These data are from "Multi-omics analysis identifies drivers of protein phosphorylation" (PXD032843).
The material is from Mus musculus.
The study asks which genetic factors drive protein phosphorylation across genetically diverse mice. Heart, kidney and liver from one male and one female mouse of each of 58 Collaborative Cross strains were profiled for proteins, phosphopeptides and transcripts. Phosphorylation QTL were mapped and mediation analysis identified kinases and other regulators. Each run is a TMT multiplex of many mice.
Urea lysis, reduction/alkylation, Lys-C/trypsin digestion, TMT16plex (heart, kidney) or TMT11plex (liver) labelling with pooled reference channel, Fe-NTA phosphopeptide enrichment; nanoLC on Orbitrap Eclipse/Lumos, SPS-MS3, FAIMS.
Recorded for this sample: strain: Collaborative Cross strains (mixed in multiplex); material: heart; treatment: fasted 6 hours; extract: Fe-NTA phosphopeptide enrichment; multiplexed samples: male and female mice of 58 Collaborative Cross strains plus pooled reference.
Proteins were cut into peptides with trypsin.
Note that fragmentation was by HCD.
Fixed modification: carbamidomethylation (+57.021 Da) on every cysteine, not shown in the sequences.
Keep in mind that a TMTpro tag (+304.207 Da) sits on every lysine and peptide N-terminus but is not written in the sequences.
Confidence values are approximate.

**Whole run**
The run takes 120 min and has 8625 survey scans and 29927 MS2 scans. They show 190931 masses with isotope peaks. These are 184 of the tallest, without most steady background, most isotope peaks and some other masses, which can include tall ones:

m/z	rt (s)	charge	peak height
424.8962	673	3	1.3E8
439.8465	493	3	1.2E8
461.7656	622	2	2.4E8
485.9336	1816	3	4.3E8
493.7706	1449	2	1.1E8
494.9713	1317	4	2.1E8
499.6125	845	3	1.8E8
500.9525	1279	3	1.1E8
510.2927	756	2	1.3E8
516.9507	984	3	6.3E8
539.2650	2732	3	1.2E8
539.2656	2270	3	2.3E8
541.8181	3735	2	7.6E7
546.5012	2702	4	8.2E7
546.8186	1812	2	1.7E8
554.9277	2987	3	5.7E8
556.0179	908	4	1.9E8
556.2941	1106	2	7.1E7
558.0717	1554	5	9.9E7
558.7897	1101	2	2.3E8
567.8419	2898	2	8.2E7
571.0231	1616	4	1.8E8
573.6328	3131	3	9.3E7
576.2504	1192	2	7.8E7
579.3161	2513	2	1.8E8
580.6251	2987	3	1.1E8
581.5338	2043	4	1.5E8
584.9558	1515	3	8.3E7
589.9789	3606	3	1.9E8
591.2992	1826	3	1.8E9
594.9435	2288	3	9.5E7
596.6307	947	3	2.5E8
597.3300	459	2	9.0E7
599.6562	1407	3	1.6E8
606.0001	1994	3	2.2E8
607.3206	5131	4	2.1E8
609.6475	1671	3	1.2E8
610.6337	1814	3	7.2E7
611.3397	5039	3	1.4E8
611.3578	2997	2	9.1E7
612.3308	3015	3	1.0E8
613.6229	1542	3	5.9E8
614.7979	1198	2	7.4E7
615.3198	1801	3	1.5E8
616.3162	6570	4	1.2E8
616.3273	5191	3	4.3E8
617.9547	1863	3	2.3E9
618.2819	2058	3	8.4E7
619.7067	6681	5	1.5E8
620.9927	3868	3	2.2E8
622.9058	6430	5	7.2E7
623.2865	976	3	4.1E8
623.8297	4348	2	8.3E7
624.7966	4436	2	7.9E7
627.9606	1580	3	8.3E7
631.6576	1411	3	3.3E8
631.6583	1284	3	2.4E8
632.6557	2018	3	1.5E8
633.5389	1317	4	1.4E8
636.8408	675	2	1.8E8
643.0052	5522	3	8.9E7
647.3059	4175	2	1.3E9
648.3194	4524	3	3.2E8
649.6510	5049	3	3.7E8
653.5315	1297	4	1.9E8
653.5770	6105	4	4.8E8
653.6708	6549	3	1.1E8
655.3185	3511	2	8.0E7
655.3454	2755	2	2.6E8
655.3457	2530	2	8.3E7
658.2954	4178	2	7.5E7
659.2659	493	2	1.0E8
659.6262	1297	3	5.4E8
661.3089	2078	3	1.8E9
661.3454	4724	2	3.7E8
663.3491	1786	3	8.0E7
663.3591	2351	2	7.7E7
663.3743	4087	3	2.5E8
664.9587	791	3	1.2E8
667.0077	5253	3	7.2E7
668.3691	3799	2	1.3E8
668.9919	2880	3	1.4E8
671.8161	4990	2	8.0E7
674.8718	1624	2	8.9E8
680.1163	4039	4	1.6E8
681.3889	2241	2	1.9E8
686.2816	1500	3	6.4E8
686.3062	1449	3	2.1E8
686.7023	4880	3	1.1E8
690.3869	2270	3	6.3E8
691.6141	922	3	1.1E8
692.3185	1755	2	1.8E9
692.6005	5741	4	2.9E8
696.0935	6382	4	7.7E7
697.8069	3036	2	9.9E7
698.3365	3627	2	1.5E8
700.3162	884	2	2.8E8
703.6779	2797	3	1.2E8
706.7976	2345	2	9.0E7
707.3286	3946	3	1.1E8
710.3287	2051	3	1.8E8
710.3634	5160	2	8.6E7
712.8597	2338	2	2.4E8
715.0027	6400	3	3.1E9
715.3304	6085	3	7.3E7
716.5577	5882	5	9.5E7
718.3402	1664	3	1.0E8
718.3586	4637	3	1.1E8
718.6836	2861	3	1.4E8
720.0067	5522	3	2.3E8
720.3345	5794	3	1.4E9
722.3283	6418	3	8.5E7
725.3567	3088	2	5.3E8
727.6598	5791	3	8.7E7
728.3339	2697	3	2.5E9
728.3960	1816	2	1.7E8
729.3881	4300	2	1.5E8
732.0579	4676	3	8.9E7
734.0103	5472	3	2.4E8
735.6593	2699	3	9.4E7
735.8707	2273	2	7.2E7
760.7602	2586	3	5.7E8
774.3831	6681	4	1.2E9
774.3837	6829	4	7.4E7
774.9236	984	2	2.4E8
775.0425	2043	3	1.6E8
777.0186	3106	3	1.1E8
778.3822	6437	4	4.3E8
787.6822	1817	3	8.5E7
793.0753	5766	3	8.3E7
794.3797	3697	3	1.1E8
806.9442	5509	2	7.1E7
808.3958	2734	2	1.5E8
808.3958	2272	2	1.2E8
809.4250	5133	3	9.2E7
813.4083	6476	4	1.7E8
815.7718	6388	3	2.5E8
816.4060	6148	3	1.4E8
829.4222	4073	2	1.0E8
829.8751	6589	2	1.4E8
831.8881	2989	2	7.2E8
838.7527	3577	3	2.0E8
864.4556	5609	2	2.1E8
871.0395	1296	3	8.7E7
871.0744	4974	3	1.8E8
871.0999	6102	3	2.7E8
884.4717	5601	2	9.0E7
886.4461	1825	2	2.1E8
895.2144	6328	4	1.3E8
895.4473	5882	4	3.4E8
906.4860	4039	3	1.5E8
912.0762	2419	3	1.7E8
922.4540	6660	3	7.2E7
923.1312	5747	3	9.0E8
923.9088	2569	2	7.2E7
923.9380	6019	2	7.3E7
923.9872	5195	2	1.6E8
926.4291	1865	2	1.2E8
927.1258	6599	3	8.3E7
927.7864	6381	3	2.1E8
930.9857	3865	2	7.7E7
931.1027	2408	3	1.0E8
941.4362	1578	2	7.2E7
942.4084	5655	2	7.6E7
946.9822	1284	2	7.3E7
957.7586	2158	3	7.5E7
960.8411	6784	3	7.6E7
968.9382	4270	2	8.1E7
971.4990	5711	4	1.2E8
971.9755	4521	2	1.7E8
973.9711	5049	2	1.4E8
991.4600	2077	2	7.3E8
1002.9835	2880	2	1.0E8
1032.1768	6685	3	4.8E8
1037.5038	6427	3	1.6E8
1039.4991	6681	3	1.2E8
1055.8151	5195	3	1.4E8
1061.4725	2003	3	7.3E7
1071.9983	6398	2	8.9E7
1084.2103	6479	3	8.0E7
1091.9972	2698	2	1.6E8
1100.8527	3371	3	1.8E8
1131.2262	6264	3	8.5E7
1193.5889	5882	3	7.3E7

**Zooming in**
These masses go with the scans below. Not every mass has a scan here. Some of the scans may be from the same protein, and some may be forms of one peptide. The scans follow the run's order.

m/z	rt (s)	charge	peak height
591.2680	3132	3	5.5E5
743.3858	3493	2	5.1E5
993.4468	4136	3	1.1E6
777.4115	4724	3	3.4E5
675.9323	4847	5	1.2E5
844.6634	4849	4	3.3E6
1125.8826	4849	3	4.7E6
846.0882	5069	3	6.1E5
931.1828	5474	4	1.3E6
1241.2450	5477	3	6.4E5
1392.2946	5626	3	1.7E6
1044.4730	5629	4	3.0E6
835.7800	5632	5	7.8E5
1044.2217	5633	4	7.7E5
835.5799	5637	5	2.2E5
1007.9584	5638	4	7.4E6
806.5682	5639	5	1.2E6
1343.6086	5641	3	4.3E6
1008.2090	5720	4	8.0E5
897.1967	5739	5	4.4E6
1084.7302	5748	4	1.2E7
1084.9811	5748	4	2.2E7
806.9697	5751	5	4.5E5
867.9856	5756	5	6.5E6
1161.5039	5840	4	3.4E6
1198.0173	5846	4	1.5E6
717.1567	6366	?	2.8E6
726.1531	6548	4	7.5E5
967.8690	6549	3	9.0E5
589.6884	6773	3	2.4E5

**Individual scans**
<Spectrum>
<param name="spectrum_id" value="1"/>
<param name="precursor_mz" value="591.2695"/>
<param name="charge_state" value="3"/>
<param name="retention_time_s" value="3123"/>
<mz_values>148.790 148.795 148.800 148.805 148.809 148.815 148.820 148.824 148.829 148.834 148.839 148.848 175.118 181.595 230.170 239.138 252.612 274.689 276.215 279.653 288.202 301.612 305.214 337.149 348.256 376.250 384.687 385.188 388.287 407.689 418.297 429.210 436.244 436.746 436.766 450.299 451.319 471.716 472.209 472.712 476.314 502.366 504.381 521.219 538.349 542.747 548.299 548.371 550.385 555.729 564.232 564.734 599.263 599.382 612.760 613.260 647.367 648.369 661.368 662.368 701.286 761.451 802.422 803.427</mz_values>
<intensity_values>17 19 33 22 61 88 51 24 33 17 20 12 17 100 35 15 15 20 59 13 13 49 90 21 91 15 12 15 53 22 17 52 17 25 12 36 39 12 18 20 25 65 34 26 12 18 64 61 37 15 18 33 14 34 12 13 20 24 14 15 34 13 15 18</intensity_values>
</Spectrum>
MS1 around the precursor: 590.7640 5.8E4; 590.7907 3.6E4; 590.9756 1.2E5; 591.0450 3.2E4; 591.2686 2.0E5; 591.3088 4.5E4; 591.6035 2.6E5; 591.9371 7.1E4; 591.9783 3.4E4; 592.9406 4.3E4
Peptide: NEPMGS[Phospho]S[Phospho]GPK
P(correct): 90%
Alternatives: none
From: Transmembrane protein 132B (Tmem132b, F7BAB2)
Fragment annotation: y2(2+) at 274.69, cleaved tag at 305.21, y1 at 451.32, b2 at 548.30, y2 at 548.37, y7(2+) at 564.23, y8(2+) at 612.76, y8(2+) M+1 at 613.26

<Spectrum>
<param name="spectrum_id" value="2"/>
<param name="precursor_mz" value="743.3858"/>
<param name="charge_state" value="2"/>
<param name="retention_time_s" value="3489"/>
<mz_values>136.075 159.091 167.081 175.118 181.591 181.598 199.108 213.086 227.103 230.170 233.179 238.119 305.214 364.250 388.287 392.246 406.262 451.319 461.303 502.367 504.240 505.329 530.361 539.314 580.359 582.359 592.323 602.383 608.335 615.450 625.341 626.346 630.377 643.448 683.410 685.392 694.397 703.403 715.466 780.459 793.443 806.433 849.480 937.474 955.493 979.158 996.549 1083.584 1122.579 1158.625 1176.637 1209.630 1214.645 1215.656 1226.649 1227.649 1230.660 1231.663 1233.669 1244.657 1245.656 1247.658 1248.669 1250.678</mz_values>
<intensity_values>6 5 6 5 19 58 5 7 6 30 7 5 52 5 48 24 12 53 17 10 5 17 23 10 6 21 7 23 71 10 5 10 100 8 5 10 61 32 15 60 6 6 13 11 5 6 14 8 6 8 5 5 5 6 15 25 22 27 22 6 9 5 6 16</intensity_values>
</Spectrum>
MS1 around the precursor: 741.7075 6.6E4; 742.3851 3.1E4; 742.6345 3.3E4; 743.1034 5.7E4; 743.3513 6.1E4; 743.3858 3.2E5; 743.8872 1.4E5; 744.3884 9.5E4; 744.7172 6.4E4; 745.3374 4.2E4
Peptide: SFS[Phospho]PTMK
P(correct): 99%
Alternatives: none
From: Protein strawberry notch homolog 1 (Sbno1, Q689Z5)
Fragment annotation: cleaved tag at 305.21, a1 at 364.25, b1 at 392.25, y1 at 451.32, b2 at 539.31, y2 at 582.36, b3-H3PO4 at 608.34, y3 at 683.41, precursor-H3PO4(2+) at 694.40, y4 at 780.46, b5-H3PO4 at 806.43, y5-H3PO4 at 849.48, b6-H3PO4 at 937.47, y6-H3PO4 at 996.55

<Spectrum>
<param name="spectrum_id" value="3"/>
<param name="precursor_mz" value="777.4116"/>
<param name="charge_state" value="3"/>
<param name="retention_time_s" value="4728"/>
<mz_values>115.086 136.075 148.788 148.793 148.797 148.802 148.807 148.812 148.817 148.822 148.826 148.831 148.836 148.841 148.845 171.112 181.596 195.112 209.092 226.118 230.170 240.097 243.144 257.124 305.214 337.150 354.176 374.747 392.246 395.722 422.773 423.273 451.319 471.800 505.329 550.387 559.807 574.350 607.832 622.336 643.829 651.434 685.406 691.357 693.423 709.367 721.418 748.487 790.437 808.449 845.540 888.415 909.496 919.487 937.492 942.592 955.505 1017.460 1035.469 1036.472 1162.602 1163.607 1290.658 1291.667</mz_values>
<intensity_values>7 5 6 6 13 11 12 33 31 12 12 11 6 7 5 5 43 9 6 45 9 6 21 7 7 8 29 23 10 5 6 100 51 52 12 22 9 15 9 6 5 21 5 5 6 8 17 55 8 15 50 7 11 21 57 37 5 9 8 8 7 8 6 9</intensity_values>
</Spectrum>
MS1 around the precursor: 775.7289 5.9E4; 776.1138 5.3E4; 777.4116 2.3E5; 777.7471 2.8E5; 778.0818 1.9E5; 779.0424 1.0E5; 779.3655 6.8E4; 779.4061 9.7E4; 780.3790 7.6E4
Peptide: SLS[Phospho]FSEPQQPPPTVK
P(correct): 98%
Alternatives: none
From: Zinc finger protein 395 (Zfp395, E9Q5N9)
Fragment annotation: internal PP at 195.11, internal PQ at 226.12, internal QQ at 257.12, cleaved tag at 305.21, internal PQQ at 354.18, y4(2+) at 374.75, b1 at 392.25, y5(2+) at 423.27, y1 at 451.32, y6(2+) at 471.80, b2 at 505.33, y2 at 550.39, b3-H3PO4 at 574.35, y3 at 651.43, b4-H3PO4 at 721.42, y4 at 748.49, b5-H3PO4 at 808.45, y5 at 845.54, b5-H2O at 888.42, b6-H3PO4 at 937.49, y6 at 942.59, b6-H2O at 1017.46, b6 at 1035.47, b6 M+1 at 1036.47, b8-H3PO4 at 1162.60, b8-H3PO4 M+1 at 1163.61, b9-H3PO4 at 1290.66

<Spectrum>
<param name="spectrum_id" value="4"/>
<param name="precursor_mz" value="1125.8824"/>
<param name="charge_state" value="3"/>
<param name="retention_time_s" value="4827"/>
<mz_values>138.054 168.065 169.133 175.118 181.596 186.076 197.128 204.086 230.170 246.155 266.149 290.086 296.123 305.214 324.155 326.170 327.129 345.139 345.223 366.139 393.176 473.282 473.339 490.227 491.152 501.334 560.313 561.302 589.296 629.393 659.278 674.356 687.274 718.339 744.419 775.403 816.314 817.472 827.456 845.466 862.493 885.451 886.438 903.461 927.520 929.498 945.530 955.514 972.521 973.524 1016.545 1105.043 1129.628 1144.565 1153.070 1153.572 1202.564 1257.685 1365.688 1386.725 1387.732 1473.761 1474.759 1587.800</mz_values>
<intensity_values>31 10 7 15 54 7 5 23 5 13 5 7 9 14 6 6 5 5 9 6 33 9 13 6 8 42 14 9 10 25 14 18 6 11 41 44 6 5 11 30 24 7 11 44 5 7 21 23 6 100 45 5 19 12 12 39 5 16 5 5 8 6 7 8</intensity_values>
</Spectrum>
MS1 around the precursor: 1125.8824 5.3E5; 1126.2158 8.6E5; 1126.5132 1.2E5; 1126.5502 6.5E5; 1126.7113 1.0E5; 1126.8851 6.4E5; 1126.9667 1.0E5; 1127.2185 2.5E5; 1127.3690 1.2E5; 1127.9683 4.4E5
Peptide: PVQDTQPPES[Phospho]PVENSEQLLQTNSGAVAR
P(correct): 99%
Alternatives: none
From: Mitochondrial antiviral-signaling protein (Mavs, Q8VCF0)
Fragment annotation: internal PV-CO at 169.13, y1 at 175.12, internal PV at 197.13, y2 at 246.16, cleaved tag at 305.21, internal PPE at 324.16, internal PVE at 326.17, internal QDT-H2O at 327.13, internal QDT at 345.14, y3 at 345.22, y5 at 473.28, a2 at 473.34, internal PPES[Phospho] at 491.15, b2 at 501.33, y6 at 560.31, b3 at 629.39, y7 at 674.36, internal PPES[Phospho]PV at 687.27, b4 at 744.42, y8 at 775.40, a5 at 817.47, b5-H2O at 827.46, b5 at 845.47, y9-H2O at 885.45, y9-NH3 at 886.44, y9 at 903.46, a6 at 945.53, b6-H2O at 955.51, b6 at 973.52, y10 at 1016.55, y11 at 1129.63, y22-H3PO4(2+) at 1153.07, y12 at 1257.69, b10-H3PO4 at 1365.69, y13 at 1386.73, y13 M+1 at 1387.73, y14 at 1473.76, y14 M+1 at 1474.76, y15 at 1587.80

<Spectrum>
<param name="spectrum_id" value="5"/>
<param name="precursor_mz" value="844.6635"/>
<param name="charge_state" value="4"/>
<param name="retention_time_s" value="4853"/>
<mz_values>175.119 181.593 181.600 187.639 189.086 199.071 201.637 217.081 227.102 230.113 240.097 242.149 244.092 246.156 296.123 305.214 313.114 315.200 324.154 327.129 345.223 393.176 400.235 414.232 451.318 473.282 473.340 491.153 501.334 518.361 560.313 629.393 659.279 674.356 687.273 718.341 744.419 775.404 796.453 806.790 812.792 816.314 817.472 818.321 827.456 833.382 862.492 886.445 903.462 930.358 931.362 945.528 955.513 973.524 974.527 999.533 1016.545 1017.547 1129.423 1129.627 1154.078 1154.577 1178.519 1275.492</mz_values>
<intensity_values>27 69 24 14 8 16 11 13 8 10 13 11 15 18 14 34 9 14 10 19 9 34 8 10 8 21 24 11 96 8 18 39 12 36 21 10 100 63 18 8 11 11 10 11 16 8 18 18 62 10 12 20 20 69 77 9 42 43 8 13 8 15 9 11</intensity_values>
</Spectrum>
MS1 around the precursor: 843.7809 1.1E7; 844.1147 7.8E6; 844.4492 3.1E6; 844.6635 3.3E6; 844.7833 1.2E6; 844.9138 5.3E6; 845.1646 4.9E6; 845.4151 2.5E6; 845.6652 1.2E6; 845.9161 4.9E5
Same neutral mass as scan 4, in a different charge state and at about the same time. The peaks in common include scan 4's y3, y5, y6, y7, y8, y9, y10 and y11.
Peptide: PVQDTQPPES[Phospho]PVENSEQLLQTNSGAVAR
P(correct): 90%
Alternatives: PVQDTQPPESPVENS[Phospho]EQLLQTNSGAVAR (prob. 5%)
From: Mitochondrial antiviral-signaling protein (Mavs, Q8VCF0)
Fragment annotation for the leading candidate: y1 at 175.12, internal DT-CO at 189.09, internal DT-H2O at 199.07, internal DT at 217.08, internal PE at 227.10, internal TQ at 230.11, internal QL at 242.15, internal QD at 244.09, y2 at 246.16, cleaved tag at 305.21, internal PPE at 324.15, y3 at 345.22, y5 at 473.28, a2 at 473.34, internal PPES[Phospho] at 491.15, b2 at 501.33, y6 at 560.31, b3 at 629.39, y7 at 674.36, internal PPES[Phospho]PV at 687.27, b4 at 744.42, y8 at 775.40, b5-H2O at 827.46, y9 at 903.46, a6 at 945.53, b6-H2O at 955.51, b6 at 973.52, b6 M+1 at 974.53, y10 at 1016.55, y10 M+1 at 1017.55, y11 at 1129.63

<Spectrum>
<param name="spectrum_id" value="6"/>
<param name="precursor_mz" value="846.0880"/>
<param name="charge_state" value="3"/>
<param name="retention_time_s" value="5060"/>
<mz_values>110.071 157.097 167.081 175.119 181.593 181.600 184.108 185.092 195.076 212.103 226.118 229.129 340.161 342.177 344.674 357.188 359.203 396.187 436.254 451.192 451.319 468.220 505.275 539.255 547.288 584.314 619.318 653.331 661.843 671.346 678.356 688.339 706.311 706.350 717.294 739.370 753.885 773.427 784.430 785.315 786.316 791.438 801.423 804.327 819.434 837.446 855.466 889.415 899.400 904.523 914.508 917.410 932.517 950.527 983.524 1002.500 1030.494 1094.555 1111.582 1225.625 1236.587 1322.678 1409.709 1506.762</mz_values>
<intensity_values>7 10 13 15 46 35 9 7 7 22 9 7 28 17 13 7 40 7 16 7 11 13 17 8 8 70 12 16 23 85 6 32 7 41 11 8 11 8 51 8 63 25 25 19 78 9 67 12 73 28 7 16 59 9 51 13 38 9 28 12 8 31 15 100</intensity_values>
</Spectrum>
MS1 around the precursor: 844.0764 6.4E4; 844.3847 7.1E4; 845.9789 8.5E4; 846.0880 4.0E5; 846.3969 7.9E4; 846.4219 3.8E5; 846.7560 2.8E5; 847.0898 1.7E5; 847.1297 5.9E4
Peptide: MS[Phospho]GGSLIPSPNQQALSPQPSR
P(correct): 99%
Alternatives: none
From: Mitochondrial antiviral-signaling protein (Mavs, Q8VCF0)
Fragment annotation: internal PS-CO at 157.10, internal PS-H2O at 167.08, y1 at 175.12, internal PN-CO at 184.11, internal PS at 185.09, internal PN at 212.10, internal PQ at 226.12, internal PNQ at 340.16, y3-NH3 at 342.18, y3 at 359.20, internal PSPN at 396.19, b1 at 436.25, internal PNQQ at 468.22, b2-H3PO4 at 505.28, internal PNQQA at 539.26, y10-H2O(2+) at 547.29, y5 at 584.31, b4-H3PO4 at 619.32, y6-H2O at 653.33, y12(2+) at 661.84, y6 at 671.35, b5-H3PO4 at 706.35, b4 at 717.29, y14(2+) at 753.89, y7 at 784.43, b5-H2O at 786.32, y15-H2O(2+) at 801.42, b5 at 804.33, b6-H3PO4 at 819.43, y8 at 855.47, a6 at 889.42, b6-H2O at 899.40, b6 at 917.41, b7-H3PO4 at 932.52, y9 at 983.52, a7 at 1002.50, b7 at 1030.49, y10-NH3 at 1094.56, y10 at 1111.58, y11 at 1225.63, y12 at 1322.68, y13 at 1409.71, y14 at 1506.76

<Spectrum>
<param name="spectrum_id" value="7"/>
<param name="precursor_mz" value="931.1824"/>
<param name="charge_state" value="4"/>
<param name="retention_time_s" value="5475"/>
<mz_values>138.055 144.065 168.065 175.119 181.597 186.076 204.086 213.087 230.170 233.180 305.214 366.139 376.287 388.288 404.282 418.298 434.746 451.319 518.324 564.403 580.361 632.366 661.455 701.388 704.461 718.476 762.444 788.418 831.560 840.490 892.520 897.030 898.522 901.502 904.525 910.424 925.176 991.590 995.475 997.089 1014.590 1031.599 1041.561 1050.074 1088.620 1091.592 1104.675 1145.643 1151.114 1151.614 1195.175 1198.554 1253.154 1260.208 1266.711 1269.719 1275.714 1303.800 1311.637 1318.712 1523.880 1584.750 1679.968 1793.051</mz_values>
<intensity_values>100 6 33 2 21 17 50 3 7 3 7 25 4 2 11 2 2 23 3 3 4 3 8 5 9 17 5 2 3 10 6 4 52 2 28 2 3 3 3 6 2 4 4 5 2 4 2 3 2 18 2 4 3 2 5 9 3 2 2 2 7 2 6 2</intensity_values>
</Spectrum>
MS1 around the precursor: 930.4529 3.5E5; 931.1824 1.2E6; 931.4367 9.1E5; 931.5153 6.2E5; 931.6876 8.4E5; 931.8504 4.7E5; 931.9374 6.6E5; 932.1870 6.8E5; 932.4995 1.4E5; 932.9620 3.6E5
Peptide: N[Glycan:HexNAc4Hex5]STLCDLCIGPLK
P(correct): 90%
Alternatives: none
From: Serotransferrin (Tf, Q921I1)
Fragment annotation: HexNAc fragment at 138.06, HexNAc fragment at 144.07, HexNAc-2H2O at 168.07, HexNAc-H2O at 186.08, HexNAc at 204.09, cleaved tag at 305.21, HexHexNAc at 366.14, y1 at 451.32, y2 at 564.40, y3 at 661.46, y4 at 718.48, y5 at 831.56, y6 at 991.59, b6 at 995.48, Y0(2+) at 1050.07, y7 at 1104.68, Y1(2+) at 1151.61, Y2(2+) at 1253.15

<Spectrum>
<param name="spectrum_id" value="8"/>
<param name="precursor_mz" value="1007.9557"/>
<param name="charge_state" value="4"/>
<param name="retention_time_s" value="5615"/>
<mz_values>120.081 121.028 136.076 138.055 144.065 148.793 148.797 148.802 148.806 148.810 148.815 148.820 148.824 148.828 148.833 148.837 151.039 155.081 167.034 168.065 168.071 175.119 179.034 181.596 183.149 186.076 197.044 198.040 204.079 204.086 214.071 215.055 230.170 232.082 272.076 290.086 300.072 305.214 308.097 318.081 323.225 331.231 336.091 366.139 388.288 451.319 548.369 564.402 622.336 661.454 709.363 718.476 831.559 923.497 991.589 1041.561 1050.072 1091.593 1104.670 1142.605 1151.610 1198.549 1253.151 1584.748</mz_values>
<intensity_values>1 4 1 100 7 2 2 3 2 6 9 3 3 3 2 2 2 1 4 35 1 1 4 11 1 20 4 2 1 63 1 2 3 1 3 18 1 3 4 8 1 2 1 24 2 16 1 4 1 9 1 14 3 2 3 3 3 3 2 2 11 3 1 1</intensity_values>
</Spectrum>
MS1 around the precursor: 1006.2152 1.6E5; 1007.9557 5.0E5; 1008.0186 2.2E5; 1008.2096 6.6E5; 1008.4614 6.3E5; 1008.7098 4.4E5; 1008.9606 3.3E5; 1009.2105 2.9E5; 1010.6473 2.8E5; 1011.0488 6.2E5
Peptide: N[Glycan:HexNAc4Hex5NeuGc1]STLCDLCIGPLK
P(correct): 90%
Alternatives: none
From: Serotransferrin (Tf, Q921I1)
Fragment annotation: HexNAc fragment at 138.06, HexNAc fragment at 144.07, internal GP at 155.08, HexNAc-2H2O at 168.07, HexNAc-H2O at 186.08, HexNAc at 204.09, NeuGc-H2O at 290.09, cleaved tag at 305.21, NeuGc at 308.10, y3(2+) at 331.23, HexHexNAc at 366.14, y1 at 451.32, y2 at 564.40, y3 at 661.45, y4 at 718.48, y5 at 831.56, y6 at 991.59, Y0(2+) at 1050.07, y7 at 1104.67, Y1(2+) at 1151.61, Y2(2+) at 1253.15

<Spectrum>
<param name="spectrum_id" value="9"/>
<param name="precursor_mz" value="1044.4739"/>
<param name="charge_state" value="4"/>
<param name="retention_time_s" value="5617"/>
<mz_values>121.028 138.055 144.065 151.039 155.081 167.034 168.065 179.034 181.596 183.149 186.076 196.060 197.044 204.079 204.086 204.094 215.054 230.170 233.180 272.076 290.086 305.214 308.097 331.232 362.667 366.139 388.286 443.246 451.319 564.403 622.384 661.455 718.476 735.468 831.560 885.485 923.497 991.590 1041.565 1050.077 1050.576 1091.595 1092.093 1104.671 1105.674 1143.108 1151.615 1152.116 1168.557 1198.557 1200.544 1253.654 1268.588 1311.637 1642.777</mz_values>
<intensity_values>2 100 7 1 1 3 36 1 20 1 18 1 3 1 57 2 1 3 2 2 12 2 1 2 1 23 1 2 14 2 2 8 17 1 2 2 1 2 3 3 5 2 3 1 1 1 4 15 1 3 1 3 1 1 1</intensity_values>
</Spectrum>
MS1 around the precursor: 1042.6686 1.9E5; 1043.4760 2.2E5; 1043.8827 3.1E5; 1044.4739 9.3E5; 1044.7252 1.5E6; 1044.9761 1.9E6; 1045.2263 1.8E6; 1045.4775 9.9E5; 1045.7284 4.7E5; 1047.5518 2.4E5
Peptide: N[Glycan:HexNAc4Hex4NeuGc2]STLCDLCIGPLK with an M+1 precursor
P(correct): 90%
Alternatives: none
From: Serotransferrin (Tf, Q921I1)
Fragment annotation: HexNAc fragment at 138.06, HexNAc fragment at 144.07, internal GP at 155.08, HexNAc-2H2O at 168.07, HexNAc-H2O at 186.08, HexNAc at 204.09, NeuGc-H2O at 290.09, cleaved tag at 305.21, NeuGc at 308.10, y3(2+) at 331.23, HexHexNAc at 366.14, y1 at 451.32, y2 at 564.40, y3 at 661.46, y4 at 718.48, y5 at 831.56, y6 at 991.59, Y0(2+) at 1050.08, Y0(2+) M+1 at 1050.58, y7 at 1104.67, y7 M+1 at 1105.67, Y1(2+) at 1151.62, Y1(2+) M+1 at 1152.12, b8 at 1268.59

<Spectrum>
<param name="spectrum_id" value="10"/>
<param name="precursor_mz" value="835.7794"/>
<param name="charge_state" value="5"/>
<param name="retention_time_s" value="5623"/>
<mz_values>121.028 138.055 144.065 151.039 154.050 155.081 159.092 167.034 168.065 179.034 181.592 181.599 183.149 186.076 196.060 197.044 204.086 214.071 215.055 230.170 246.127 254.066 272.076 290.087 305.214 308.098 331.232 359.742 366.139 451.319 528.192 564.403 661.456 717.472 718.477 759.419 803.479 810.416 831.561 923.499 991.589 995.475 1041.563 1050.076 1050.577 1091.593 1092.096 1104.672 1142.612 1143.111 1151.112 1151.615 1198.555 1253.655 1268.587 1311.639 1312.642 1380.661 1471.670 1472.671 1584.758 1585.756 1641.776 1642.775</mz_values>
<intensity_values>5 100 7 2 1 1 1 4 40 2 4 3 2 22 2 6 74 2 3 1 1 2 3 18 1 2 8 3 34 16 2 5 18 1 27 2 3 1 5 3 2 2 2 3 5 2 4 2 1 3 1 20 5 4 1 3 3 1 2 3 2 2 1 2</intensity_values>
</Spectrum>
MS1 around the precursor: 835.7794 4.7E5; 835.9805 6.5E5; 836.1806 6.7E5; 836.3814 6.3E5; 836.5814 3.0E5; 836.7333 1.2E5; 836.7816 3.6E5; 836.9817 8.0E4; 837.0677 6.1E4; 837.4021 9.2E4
Peptide: N[Glycan:HexNAc4Hex4NeuGc2]STLCDLCIGPLK with an M+1 precursor
P(correct): 90%
Alternatives: none
From: Serotransferrin (Tf, Q921I1)
Fragment annotation: HexNAc fragment at 138.06, HexNAc fragment at 144.07, internal GP at 155.08, HexNAc-2H2O at 168.07, HexNAc-H2O at 186.08, HexNAc at 204.09, NeuGc-H2O at 290.09, cleaved tag at 305.21, NeuGc at 308.10, y3(2+) at 331.23, y4(2+) at 359.74, HexHexNAc at 366.14, y1 at 451.32, Hex2HexNAc at 528.19, y2 at 564.40, y3 at 661.46, y4 at 718.48, y5 at 831.56, y6 at 991.59, b6 at 995.48, Y0(2+) at 1050.08, Y0(2+) M+1 at 1050.58, y7 at 1104.67, Y1(2+) at 1151.62, b8 at 1268.59

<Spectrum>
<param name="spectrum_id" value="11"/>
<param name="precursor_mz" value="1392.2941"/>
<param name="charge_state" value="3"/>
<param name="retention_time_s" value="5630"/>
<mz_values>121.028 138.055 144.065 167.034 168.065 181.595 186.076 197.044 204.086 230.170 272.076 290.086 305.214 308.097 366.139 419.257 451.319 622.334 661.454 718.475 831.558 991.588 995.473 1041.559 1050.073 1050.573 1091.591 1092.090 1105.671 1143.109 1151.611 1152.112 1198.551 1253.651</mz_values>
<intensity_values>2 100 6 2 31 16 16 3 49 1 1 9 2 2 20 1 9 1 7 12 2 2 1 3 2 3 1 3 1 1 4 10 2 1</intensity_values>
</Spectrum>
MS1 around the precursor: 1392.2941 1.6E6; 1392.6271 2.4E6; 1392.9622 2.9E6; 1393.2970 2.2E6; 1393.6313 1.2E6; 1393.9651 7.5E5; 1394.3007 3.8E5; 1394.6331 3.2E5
Peptide: N[Glycan:HexNAc4Hex4NeuGc2]STLCDLCIGPLK with an M+1 precursor
P(correct): 90%
Alternatives: none
From: Serotransferrin (Tf, Q921I1)
Fragment annotation: HexNAc fragment at 138.06, HexNAc fragment at 144.07, HexNAc-2H2O at 168.07, HexNAc-H2O at 186.08, HexNAc at 204.09, NeuGc-H2O at 290.09, cleaved tag at 305.21, NeuGc at 308.10, HexHexNAc at 366.14, b1 at 419.26, y1 at 451.32, y3 at 661.45, y4 at 718.48, y5 at 831.56, y6 at 991.59, b6 at 995.47, Y0(2+) at 1050.07, Y0(2+) M+1 at 1050.57, Y1(2+) at 1151.61, Y1(2+) M+1 at 1152.11

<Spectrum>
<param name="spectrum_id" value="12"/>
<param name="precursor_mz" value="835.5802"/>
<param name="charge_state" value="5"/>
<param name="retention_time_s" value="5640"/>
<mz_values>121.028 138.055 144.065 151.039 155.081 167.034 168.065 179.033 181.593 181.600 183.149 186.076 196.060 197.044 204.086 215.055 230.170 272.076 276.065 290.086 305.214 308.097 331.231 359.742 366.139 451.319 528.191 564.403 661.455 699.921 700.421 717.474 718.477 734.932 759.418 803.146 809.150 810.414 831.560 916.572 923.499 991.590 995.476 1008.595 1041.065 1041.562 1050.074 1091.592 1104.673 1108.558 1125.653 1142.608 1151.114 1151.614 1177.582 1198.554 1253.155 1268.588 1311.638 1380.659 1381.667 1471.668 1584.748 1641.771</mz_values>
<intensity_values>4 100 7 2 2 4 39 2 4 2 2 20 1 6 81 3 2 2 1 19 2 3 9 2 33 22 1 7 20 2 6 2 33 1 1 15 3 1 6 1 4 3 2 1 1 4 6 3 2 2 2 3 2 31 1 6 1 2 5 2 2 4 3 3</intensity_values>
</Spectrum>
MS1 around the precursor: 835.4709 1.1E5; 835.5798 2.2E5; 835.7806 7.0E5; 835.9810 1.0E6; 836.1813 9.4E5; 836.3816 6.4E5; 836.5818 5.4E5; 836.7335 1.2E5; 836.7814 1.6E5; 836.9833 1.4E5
Peptide: N[Glycan:HexNAc4Hex4NeuGc2]STLCDLCIGPLK
P(correct): 90%
Alternatives: none
From: Serotransferrin (Tf, Q921I1)
Fragment annotation: HexNAc fragment at 138.06, HexNAc fragment at 144.07, internal GP at 155.08, HexNAc-2H2O at 168.07, HexNAc-H2O at 186.08, HexNAc at 204.09, internal CD at 276.07, NeuGc-H2O at 290.09, cleaved tag at 305.21, NeuGc at 308.10, y3(2+) at 331.23, y4(2+) at 359.74, HexHexNAc at 366.14, y1 at 451.32, Hex2HexNAc at 528.19, y2 at 564.40, y3 at 661.46, y4 at 718.48, y5 at 831.56, y6 at 991.59, b6 at 995.48, Y0(2+) at 1050.07, y7 at 1104.67, b7 at 1108.56, Y1(2+) at 1151.61, Y2(2+) at 1253.16, b8 at 1268.59, b9 at 1381.67

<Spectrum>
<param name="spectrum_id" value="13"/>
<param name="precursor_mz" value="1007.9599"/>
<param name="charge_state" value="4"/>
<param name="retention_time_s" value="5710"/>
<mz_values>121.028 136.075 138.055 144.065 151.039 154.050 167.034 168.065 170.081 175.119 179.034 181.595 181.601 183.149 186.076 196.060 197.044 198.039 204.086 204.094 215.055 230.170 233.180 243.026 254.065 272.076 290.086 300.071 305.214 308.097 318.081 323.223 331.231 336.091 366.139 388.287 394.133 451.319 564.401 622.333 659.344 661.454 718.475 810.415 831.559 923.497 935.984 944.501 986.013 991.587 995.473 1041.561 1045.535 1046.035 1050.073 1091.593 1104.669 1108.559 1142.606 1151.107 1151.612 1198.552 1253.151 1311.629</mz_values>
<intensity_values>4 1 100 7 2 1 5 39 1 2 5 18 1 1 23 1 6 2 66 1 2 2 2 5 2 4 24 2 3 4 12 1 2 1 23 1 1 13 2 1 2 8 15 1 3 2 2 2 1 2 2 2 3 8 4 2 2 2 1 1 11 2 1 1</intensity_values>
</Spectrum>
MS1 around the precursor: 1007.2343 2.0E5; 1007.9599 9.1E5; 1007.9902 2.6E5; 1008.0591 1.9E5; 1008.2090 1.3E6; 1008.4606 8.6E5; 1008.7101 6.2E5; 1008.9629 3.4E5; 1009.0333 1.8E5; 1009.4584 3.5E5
Peptide: N[Glycan:HexNAc4Hex5NeuGc1]STLCDLCIGPLK
P(correct): 90%
Alternatives: none
From: Serotransferrin (Tf, Q921I1)
Fragment annotation: HexNAc fragment at 138.06, HexNAc fragment at 144.07, HexNAc-2H2O at 168.07, HexNAc-H2O at 186.08, HexNAc at 204.09, NeuGc-H2O at 290.09, cleaved tag at 305.21, NeuGc at 308.10, y3(2+) at 331.23, HexHexNAc at 366.14, y1 at 451.32, y2 at 564.40, y3 at 661.45, y4 at 718.48, y5 at 831.56, y6 at 991.59, b6 at 995.47, Y0(2+) at 1050.07, y7 at 1104.67, b7 at 1108.56, Y1(2+) at 1151.61, Y2(2+) at 1253.15

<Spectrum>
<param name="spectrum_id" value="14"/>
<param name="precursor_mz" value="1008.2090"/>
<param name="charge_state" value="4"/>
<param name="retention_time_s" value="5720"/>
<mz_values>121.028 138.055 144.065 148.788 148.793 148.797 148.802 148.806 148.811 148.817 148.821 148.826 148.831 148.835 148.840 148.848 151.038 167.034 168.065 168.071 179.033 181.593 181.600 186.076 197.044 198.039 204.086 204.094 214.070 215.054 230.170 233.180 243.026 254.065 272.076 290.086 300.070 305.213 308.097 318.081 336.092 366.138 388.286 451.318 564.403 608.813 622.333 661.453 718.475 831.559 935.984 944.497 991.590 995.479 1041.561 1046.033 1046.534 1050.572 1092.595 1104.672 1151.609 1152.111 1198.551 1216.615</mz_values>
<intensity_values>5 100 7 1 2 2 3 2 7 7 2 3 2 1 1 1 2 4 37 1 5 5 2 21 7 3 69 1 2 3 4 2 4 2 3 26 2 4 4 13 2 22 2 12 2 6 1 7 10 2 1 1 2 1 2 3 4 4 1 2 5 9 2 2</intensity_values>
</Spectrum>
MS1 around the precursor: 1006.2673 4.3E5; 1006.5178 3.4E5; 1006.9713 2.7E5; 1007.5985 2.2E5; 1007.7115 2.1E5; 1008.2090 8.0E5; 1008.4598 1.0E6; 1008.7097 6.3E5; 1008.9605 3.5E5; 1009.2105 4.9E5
Peptide: no peptide assigned

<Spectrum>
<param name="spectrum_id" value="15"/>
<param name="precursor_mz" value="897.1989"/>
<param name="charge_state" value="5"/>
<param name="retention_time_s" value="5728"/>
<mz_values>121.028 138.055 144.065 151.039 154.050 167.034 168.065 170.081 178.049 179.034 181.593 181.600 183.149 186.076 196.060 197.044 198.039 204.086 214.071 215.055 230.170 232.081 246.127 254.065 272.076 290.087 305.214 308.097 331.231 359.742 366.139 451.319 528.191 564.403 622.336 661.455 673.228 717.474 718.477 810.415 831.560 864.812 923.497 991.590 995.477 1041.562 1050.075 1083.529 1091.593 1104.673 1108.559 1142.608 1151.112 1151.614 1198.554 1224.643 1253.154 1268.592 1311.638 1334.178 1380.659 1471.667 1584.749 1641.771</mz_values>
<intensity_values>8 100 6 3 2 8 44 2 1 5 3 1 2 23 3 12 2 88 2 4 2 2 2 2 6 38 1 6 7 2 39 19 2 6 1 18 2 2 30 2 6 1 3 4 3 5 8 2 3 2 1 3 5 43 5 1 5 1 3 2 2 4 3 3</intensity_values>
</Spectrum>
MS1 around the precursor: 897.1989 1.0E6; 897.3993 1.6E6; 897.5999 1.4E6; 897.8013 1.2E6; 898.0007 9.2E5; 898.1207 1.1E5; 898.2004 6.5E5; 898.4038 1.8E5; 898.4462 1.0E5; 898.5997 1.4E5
Peptide: N[Glycan:HexNAc4Hex5Fuc1NeuGc2]STLCDLCIGPLK
P(correct): 90%
Alternatives: none
From: Serotransferrin (Tf, Q921I1)
Fragment annotation: HexNAc fragment at 138.06, HexNAc fragment at 144.07, HexNAc-2H2O at 168.07, HexNAc-H2O at 186.08, HexNAc at 204.09, NeuGc-H2O at 290.09, cleaved tag at 305.21, NeuGc at 308.10, y3(2+) at 331.23, y4(2+) at 359.74, HexHexNAc at 366.14, y1 at 451.32, Hex2HexNAc at 528.19, y2 at 564.40, y3 at 661.46, y4 at 718.48, y5 at 831.56, y6 at 991.59, b6 at 995.48, Y0(2+) at 1050.08, y7 at 1104.67, b7 at 1108.56, Y1(2+) at 1151.61, Y1+Fuc(2+) at 1224.64, Y2(2+) at 1253.15, b8 at 1268.59, Y3(2+) at 1334.18

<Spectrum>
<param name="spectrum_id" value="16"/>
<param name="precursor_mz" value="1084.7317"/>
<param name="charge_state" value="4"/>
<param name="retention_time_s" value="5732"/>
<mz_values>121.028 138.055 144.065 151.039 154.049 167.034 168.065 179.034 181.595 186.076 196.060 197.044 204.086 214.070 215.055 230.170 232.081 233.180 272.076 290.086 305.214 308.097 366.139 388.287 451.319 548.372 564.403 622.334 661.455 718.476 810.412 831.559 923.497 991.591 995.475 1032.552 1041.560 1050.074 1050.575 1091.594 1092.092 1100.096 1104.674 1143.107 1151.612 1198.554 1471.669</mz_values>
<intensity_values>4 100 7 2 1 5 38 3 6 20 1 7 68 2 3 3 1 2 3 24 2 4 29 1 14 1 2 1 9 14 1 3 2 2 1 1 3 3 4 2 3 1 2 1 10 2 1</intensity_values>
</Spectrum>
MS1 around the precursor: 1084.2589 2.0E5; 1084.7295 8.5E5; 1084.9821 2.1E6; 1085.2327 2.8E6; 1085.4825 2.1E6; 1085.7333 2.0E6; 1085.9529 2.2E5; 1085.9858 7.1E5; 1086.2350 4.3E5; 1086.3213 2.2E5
Peptide: N[Glycan:HexNAc4Hex5NeuGc2]STLCDLCIGPLK
P(correct): 90%
Alternatives: none
From: Serotransferrin (Tf, Q921I1)
Fragment annotation: HexNAc fragment at 138.06, HexNAc fragment at 144.07, HexNAc-2H2O at 168.07, HexNAc-H2O at 186.08, HexNAc at 204.09, NeuGc-H2O at 290.09, cleaved tag at 305.21, NeuGc at 308.10, HexHexNAc at 366.14, y1 at 451.32, y2 at 564.40, y3 at 661.46, y4 at 718.48, y5 at 831.56, y6 at 991.59, b6 at 995.48, Y0(2+) at 1050.07, Y0(2+) M+1 at 1050.58, y7 at 1104.67, Y1(2+) at 1151.61

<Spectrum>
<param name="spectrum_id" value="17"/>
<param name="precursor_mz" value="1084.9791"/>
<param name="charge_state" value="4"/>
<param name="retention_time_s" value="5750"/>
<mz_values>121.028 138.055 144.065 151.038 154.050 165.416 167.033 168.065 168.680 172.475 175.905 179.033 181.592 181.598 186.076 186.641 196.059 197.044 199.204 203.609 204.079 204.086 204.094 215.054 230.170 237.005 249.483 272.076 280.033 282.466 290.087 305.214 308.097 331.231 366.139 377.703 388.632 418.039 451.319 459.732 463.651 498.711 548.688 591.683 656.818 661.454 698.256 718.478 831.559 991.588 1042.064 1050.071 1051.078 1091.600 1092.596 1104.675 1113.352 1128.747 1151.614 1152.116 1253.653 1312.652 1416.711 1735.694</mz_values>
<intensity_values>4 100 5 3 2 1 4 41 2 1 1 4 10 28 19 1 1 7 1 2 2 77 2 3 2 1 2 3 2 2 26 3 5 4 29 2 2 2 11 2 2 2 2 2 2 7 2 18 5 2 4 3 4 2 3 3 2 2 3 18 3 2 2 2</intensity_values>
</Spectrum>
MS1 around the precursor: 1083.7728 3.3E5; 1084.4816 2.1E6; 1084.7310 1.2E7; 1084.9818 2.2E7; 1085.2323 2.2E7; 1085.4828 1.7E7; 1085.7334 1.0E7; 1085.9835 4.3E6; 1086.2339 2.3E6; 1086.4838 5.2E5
Peptide: N[Glycan:HexNAc4Hex5NeuGc2]STLCDLCIGPLK with an M+1 precursor
P(correct): 90%
Alternatives: none
From: Serotransferrin (Tf, Q921I1)
Fragment annotation: HexNAc fragment at 138.06, HexNAc fragment at 144.07, HexNAc-2H2O at 168.07, HexNAc-H2O at 186.08, HexNAc at 204.09, NeuGc-H2O at 290.09, cleaved tag at 305.21, NeuGc at 308.10, y3(2+) at 331.23, HexHexNAc at 366.14, y1 at 451.32, y3 at 661.45, y4 at 718.48, y5 at 831.56, y6 at 991.59, Y0(2+) at 1050.07, y7 at 1104.68, Y1(2+) at 1151.61, Y1(2+) M+1 at 1152.12

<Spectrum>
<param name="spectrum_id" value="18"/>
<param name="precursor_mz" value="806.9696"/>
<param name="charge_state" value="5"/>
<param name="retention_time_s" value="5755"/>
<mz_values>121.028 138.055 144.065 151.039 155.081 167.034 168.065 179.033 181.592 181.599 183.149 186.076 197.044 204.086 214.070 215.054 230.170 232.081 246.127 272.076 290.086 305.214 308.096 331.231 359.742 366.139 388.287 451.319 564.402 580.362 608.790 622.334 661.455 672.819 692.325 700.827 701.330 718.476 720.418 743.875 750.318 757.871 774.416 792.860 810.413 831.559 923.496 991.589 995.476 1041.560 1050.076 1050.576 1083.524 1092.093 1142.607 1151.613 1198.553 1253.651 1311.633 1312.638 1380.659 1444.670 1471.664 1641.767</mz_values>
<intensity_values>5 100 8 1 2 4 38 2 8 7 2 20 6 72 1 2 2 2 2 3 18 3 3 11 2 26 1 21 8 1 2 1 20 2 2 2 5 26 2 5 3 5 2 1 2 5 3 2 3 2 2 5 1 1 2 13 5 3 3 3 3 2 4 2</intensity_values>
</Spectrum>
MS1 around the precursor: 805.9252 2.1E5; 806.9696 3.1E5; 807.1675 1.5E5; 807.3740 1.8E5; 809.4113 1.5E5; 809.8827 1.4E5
Peptide: N[Glycan:HexNAc4Hex5NeuGc1]STLCDLCIGPLK with an M+2 precursor
P(correct): 90%
Alternatives: none
From: Serotransferrin (Tf, Q921I1)
Fragment annotation: HexNAc fragment at 138.06, HexNAc fragment at 144.07, internal GP at 155.08, HexNAc-2H2O at 168.07, HexNAc-H2O at 186.08, HexNAc at 204.09, NeuGc-H2O at 290.09, cleaved tag at 305.21, NeuGc at 308.10, y3(2+) at 331.23, y4(2+) at 359.74, HexHexNAc at 366.14, y1 at 451.32, y2 at 564.40, y3 at 661.46, y4 at 718.48, b4 at 720.42, y5 at 831.56, y6 at 991.59, b6 at 995.48, Y0(2+) at 1050.08, Y0(2+) M+1 at 1050.58, Y1(2+) at 1151.61

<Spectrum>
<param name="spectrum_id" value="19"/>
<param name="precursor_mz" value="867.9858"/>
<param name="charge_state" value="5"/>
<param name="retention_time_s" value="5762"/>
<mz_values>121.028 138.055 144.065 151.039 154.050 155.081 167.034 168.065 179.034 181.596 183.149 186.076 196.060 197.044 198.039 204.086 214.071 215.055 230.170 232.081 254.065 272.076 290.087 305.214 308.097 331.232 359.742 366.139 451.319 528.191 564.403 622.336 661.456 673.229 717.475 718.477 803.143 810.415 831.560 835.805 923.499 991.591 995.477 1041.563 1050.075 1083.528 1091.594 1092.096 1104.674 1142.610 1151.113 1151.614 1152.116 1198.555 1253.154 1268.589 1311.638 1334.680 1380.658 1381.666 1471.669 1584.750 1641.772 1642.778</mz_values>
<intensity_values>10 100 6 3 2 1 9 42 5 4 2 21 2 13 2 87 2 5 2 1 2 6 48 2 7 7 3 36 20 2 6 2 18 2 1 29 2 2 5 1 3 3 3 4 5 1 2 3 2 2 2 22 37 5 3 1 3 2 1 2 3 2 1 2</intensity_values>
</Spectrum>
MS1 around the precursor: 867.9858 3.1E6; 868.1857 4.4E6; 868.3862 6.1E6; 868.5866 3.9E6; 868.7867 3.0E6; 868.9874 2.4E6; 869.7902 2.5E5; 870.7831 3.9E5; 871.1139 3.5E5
Peptide: N[Glycan:HexNAc4Hex5NeuGc2]STLCDLCIGPLK
P(correct): 90%
Alternatives: none
From: Serotransferrin (Tf, Q921I1)
Fragment annotation: HexNAc fragment at 138.06, HexNAc fragment at 144.07, internal GP at 155.08, HexNAc-2H2O at 168.07, HexNAc-H2O at 186.08, HexNAc at 204.09, NeuGc-H2O at 290.09, cleaved tag at 305.21, NeuGc at 308.10, y3(2+) at 331.23, y4(2+) at 359.74, HexHexNAc at 366.14, y1 at 451.32, Hex2HexNAc at 528.19, y2 at 564.40, y3 at 661.46, y4 at 718.48, y5 at 831.56, y6 at 991.59, b6 at 995.48, Y0(2+) at 1050.08, y7 at 1104.67, Y1(2+) at 1151.61, Y1(2+) M+1 at 1152.12, Y2(2+) at 1253.15, b8 at 1268.59, b9 at 1381.67

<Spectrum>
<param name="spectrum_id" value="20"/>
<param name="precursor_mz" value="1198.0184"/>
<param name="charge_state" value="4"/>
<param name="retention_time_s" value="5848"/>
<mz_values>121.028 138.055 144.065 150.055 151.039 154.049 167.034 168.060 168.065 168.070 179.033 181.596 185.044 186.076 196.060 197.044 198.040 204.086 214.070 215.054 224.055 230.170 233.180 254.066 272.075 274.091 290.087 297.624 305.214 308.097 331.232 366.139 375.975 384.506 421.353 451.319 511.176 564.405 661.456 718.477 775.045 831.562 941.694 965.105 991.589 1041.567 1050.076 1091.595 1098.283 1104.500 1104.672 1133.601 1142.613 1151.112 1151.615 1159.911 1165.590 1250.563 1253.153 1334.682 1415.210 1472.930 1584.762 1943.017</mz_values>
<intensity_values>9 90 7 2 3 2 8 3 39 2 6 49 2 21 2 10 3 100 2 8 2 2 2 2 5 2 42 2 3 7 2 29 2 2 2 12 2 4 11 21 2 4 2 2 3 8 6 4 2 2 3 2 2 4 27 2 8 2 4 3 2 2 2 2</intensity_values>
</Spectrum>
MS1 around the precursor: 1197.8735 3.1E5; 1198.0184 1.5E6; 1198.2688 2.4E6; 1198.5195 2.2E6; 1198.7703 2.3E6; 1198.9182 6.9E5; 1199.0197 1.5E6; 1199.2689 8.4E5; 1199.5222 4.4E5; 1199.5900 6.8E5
Peptide: NSTLCDLCIGPLK carrying about 2690 Da of N-glycan of unsettled composition
P(correct): 90%
Alternatives: none
From: Serotransferrin (Tf, Q921I1)
Fragment annotation: HexNAc fragment at 138.06, HexNAc fragment at 144.07, HexNAc-2H2O at 168.07, HexNAc-H2O at 186.08, HexNAc at 204.09, NeuGc-H2O at 290.09, cleaved tag at 305.21, NeuGc at 308.10, y3(2+) at 331.23, HexHexNAc at 366.14, y1 at 451.32, y2 at 564.41, y3 at 661.46, y4 at 718.48, y5 at 831.56, y6 at 991.59, Y0(2+) at 1050.08, y7 at 1104.67, Y1(2+) at 1151.62, Y2(2+) at 1253.15, Y4(2+) at 1415.21

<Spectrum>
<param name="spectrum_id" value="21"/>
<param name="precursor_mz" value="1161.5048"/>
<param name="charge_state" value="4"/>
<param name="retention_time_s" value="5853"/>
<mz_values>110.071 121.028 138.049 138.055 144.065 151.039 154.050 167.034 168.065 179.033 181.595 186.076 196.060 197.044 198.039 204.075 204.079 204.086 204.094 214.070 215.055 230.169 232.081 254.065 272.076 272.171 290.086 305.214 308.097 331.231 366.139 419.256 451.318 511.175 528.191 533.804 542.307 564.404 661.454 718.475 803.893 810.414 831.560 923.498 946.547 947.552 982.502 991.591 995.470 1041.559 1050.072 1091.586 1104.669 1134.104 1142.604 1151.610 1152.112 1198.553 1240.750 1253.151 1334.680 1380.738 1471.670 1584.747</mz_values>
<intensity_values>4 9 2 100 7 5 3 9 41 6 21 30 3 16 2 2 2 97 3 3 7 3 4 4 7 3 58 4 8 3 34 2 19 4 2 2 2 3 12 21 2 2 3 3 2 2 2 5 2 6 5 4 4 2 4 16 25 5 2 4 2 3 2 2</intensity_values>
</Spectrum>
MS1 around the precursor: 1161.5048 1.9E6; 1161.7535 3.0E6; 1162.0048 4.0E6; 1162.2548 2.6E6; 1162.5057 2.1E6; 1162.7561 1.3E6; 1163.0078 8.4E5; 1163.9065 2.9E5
Peptide: N[Glycan:HexNAc4Hex5NeuGc3]STLCDLCIGPLK
P(correct): 90%
Alternatives: none
From: Serotransferrin (Tf, Q921I1)
Fragment annotation: HexNAc fragment at 138.06, HexNAc fragment at 144.07, HexNAc-2H2O at 168.07, HexNAc-H2O at 186.08, HexNAc at 204.09, NeuGc-H2O at 290.09, cleaved tag at 305.21, NeuGc at 308.10, y3(2+) at 331.23, HexHexNAc at 366.14, b1 at 419.26, y1 at 451.32, Hex2HexNAc at 528.19, y2 at 564.40, y3 at 661.45, y4 at 718.48, y5 at 831.56, y6 at 991.59, b6 at 995.47, Y0(2+) at 1050.07, y7 at 1104.67, Y1(2+) at 1151.61, Y1(2+) M+1 at 1152.11, Y2(2+) at 1253.15

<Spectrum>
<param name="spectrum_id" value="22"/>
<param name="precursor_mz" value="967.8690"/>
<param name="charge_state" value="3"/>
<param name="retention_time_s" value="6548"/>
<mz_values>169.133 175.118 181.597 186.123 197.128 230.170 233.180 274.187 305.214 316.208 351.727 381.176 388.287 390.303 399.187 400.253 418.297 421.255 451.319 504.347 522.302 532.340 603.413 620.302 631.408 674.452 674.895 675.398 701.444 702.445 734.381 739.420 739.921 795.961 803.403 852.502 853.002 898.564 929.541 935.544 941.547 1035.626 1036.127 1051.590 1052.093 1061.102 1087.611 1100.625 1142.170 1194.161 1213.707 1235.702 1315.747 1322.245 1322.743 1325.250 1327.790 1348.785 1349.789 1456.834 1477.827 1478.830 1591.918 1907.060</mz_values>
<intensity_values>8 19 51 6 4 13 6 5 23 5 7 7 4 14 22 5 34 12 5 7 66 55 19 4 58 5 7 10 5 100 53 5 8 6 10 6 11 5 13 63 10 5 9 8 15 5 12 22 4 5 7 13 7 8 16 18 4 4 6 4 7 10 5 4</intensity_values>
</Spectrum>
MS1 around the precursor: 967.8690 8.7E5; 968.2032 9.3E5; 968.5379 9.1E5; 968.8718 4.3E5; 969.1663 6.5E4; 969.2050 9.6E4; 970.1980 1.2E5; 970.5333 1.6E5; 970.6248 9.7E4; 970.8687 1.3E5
Peptide: LNVAPVSDIIEIKS[Phospho]PDTFVR
P(correct): 99%
Alternatives: none
From: Electron transfer flavoprotein subunit alpha, mitochondrial (Etfa, Q99LC5)
Fragment annotation: internal PV-CO at 169.13, y1 at 175.12, internal PV at 197.13, y2 at 274.19, cleaved tag at 305.21, a1 at 390.30, internal PVSD at 399.19, b1 at 418.30, y3 at 421.26, a2 at 504.35, y4 at 522.30, b2 at 532.34, a3 at 603.41, y5-NH3 at 620.30, b3 at 631.41, a4 at 674.45, y9-H3PO4(2+) at 674.90, y9-H3PO4(2+) M+1 at 675.40, b4 at 702.45, y6 at 734.38, y10-H3PO4(2+) at 739.42, y10-H3PO4(2+) M+1 at 739.92, y11-H3PO4(2+) at 795.96, y7-H3PO4 at 803.40, y12-H3PO4(2+) at 852.50, y12-H3PO4(2+) M+1 at 853.00, b6 at 898.56, b14-H3PO4(2+) at 1035.63, b14-H3PO4(2+) M+1 at 1036.13, y16-H3PO4(2+) at 1051.59, y16-H3PO4(2+) M+1 at 1052.09, b8 at 1100.63, b9 at 1213.71, y8-H3PO4 at 1235.70, y9-H3PO4 at 1348.79, y9-H3PO4 M+1 at 1349.79, y10-H3PO4 at 1477.83, y10-H3PO4 M+1 at 1478.83

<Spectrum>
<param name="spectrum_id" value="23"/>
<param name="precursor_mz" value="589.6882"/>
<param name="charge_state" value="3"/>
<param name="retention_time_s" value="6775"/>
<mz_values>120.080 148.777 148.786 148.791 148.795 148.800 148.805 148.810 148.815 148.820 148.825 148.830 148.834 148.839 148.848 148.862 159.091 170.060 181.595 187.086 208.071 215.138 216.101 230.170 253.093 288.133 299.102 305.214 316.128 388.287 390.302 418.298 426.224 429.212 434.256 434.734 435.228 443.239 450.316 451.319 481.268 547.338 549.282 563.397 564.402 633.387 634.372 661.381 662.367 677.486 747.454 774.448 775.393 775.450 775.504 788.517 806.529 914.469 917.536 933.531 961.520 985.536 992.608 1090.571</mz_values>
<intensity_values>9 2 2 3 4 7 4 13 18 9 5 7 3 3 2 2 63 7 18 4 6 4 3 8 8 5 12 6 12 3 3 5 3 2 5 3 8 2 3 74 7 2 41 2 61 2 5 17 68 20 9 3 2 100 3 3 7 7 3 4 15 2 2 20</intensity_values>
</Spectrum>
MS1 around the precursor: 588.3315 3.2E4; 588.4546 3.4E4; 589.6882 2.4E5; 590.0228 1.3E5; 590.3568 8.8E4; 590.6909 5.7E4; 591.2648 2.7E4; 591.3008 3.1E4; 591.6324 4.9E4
Peptide: EDLIWEILK
P(correct): 99%
Alternatives: none
From: Serotransferrin (Tf, Q921I1)
Fragment annotation: imm. W at 159.09, internal WE-CO at 288.13, cleaved tag at 305.21, internal WE at 316.13, internal IWE at 429.21, b1 at 434.26, y1 at 451.32, b2 at 549.28, y2 at 564.40, a3 at 634.37, b3 at 662.37, y3 at 677.49, a4 at 747.45, b4 at 775.45, y4-H2O at 788.52, y4 at 806.53, a5 at 933.53, b5 at 961.52, y5 at 992.61, b6 at 1090.57

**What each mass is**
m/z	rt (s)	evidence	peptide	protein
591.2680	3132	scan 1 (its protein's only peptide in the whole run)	NEPMGS[Phospho]S[Phospho]GPK	Tmem132b (rests on one peptide)
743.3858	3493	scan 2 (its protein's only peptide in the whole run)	SFS[Phospho]PTMK	Sbno1 (rests on one peptide)
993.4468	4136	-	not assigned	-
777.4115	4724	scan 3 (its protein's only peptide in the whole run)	SLS[Phospho]FSEPQQPPPTVK	Zfp395 (rests on one peptide)
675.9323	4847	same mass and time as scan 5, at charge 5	PVQDTQPPES[Phospho]PVENSEQLLQTNSGAVAR (site uncertain)	Mavs
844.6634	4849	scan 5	PVQDTQPPES[Phospho]PVENSEQLLQTNSGAVAR (site uncertain)	Mavs
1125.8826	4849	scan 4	PVQDTQPPES[Phospho]PVENSEQLLQTNSGAVAR	Mavs
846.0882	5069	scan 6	MS[Phospho]GGSLIPSPNQQALSPQPSR	Mavs
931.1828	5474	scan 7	N[Glycan:HexNAc4Hex5]STLCDLCIGPLK	Tf
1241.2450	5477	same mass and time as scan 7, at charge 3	N[Glycan:HexNAc4Hex5]STLCDLCIGPLK	Tf
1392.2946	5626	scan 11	N[Glycan:HexNAc4Hex4NeuGc2]STLCDLCIGPLK with an M+1 precursor	Tf
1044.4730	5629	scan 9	N[Glycan:HexNAc4Hex4NeuGc2]STLCDLCIGPLK with an M+1 precursor	Tf
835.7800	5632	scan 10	N[Glycan:HexNAc4Hex4NeuGc2]STLCDLCIGPLK with an M+1 precursor	Tf
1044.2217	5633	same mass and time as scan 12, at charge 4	N[Glycan:HexNAc4Hex4NeuGc2]STLCDLCIGPLK	Tf
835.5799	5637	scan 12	N[Glycan:HexNAc4Hex4NeuGc2]STLCDLCIGPLK	Tf
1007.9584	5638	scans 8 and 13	N[Glycan:HexNAc4Hex5NeuGc1]STLCDLCIGPLK	Tf
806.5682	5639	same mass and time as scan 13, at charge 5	N[Glycan:HexNAc4Hex5NeuGc1]STLCDLCIGPLK	Tf
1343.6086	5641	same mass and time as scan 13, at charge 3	N[Glycan:HexNAc4Hex5NeuGc1]STLCDLCIGPLK	Tf
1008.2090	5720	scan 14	not assigned	-
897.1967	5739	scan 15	N[Glycan:HexNAc4Hex5Fuc1NeuGc2]STLCDLCIGPLK	Tf
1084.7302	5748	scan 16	N[Glycan:HexNAc4Hex5NeuGc2]STLCDLCIGPLK	Tf
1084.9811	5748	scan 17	N[Glycan:HexNAc4Hex5NeuGc2]STLCDLCIGPLK with an M+1 precursor	Tf
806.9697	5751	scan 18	N[Glycan:HexNAc4Hex5NeuGc1]STLCDLCIGPLK with an M+2 precursor	Tf
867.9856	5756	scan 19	N[Glycan:HexNAc4Hex5NeuGc2]STLCDLCIGPLK	Tf
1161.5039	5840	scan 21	N[Glycan:HexNAc4Hex5NeuGc3]STLCDLCIGPLK	Tf
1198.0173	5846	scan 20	NSTLCDLCIGPLK with an N-glycan of about 2690 Da, composition not settled	Tf
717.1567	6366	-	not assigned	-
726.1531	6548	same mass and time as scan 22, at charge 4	LNVAPVSDIIEIKS[Phospho]PDTFVR	Etfa
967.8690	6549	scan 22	LNVAPVSDIIEIKS[Phospho]PDTFVR	Etfa
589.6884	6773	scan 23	EDLIWEILK	Tf

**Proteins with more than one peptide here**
- Scans 4, 5 and 6: 2 peptides of Mitochondrial antiviral-signaling protein (Mavs, Q8VCF0). These scans cover residues 143-191 of its 503 residues.
- Scans 7, 8, 9, 10, 11, 12, 13, 15, 16, 17, 18, 19, 20, 21 and 23: 2 peptides of Serotransferrin (Tf, Q921I1). These scans cover residues 279-287 and 513-525 of its 697 residues.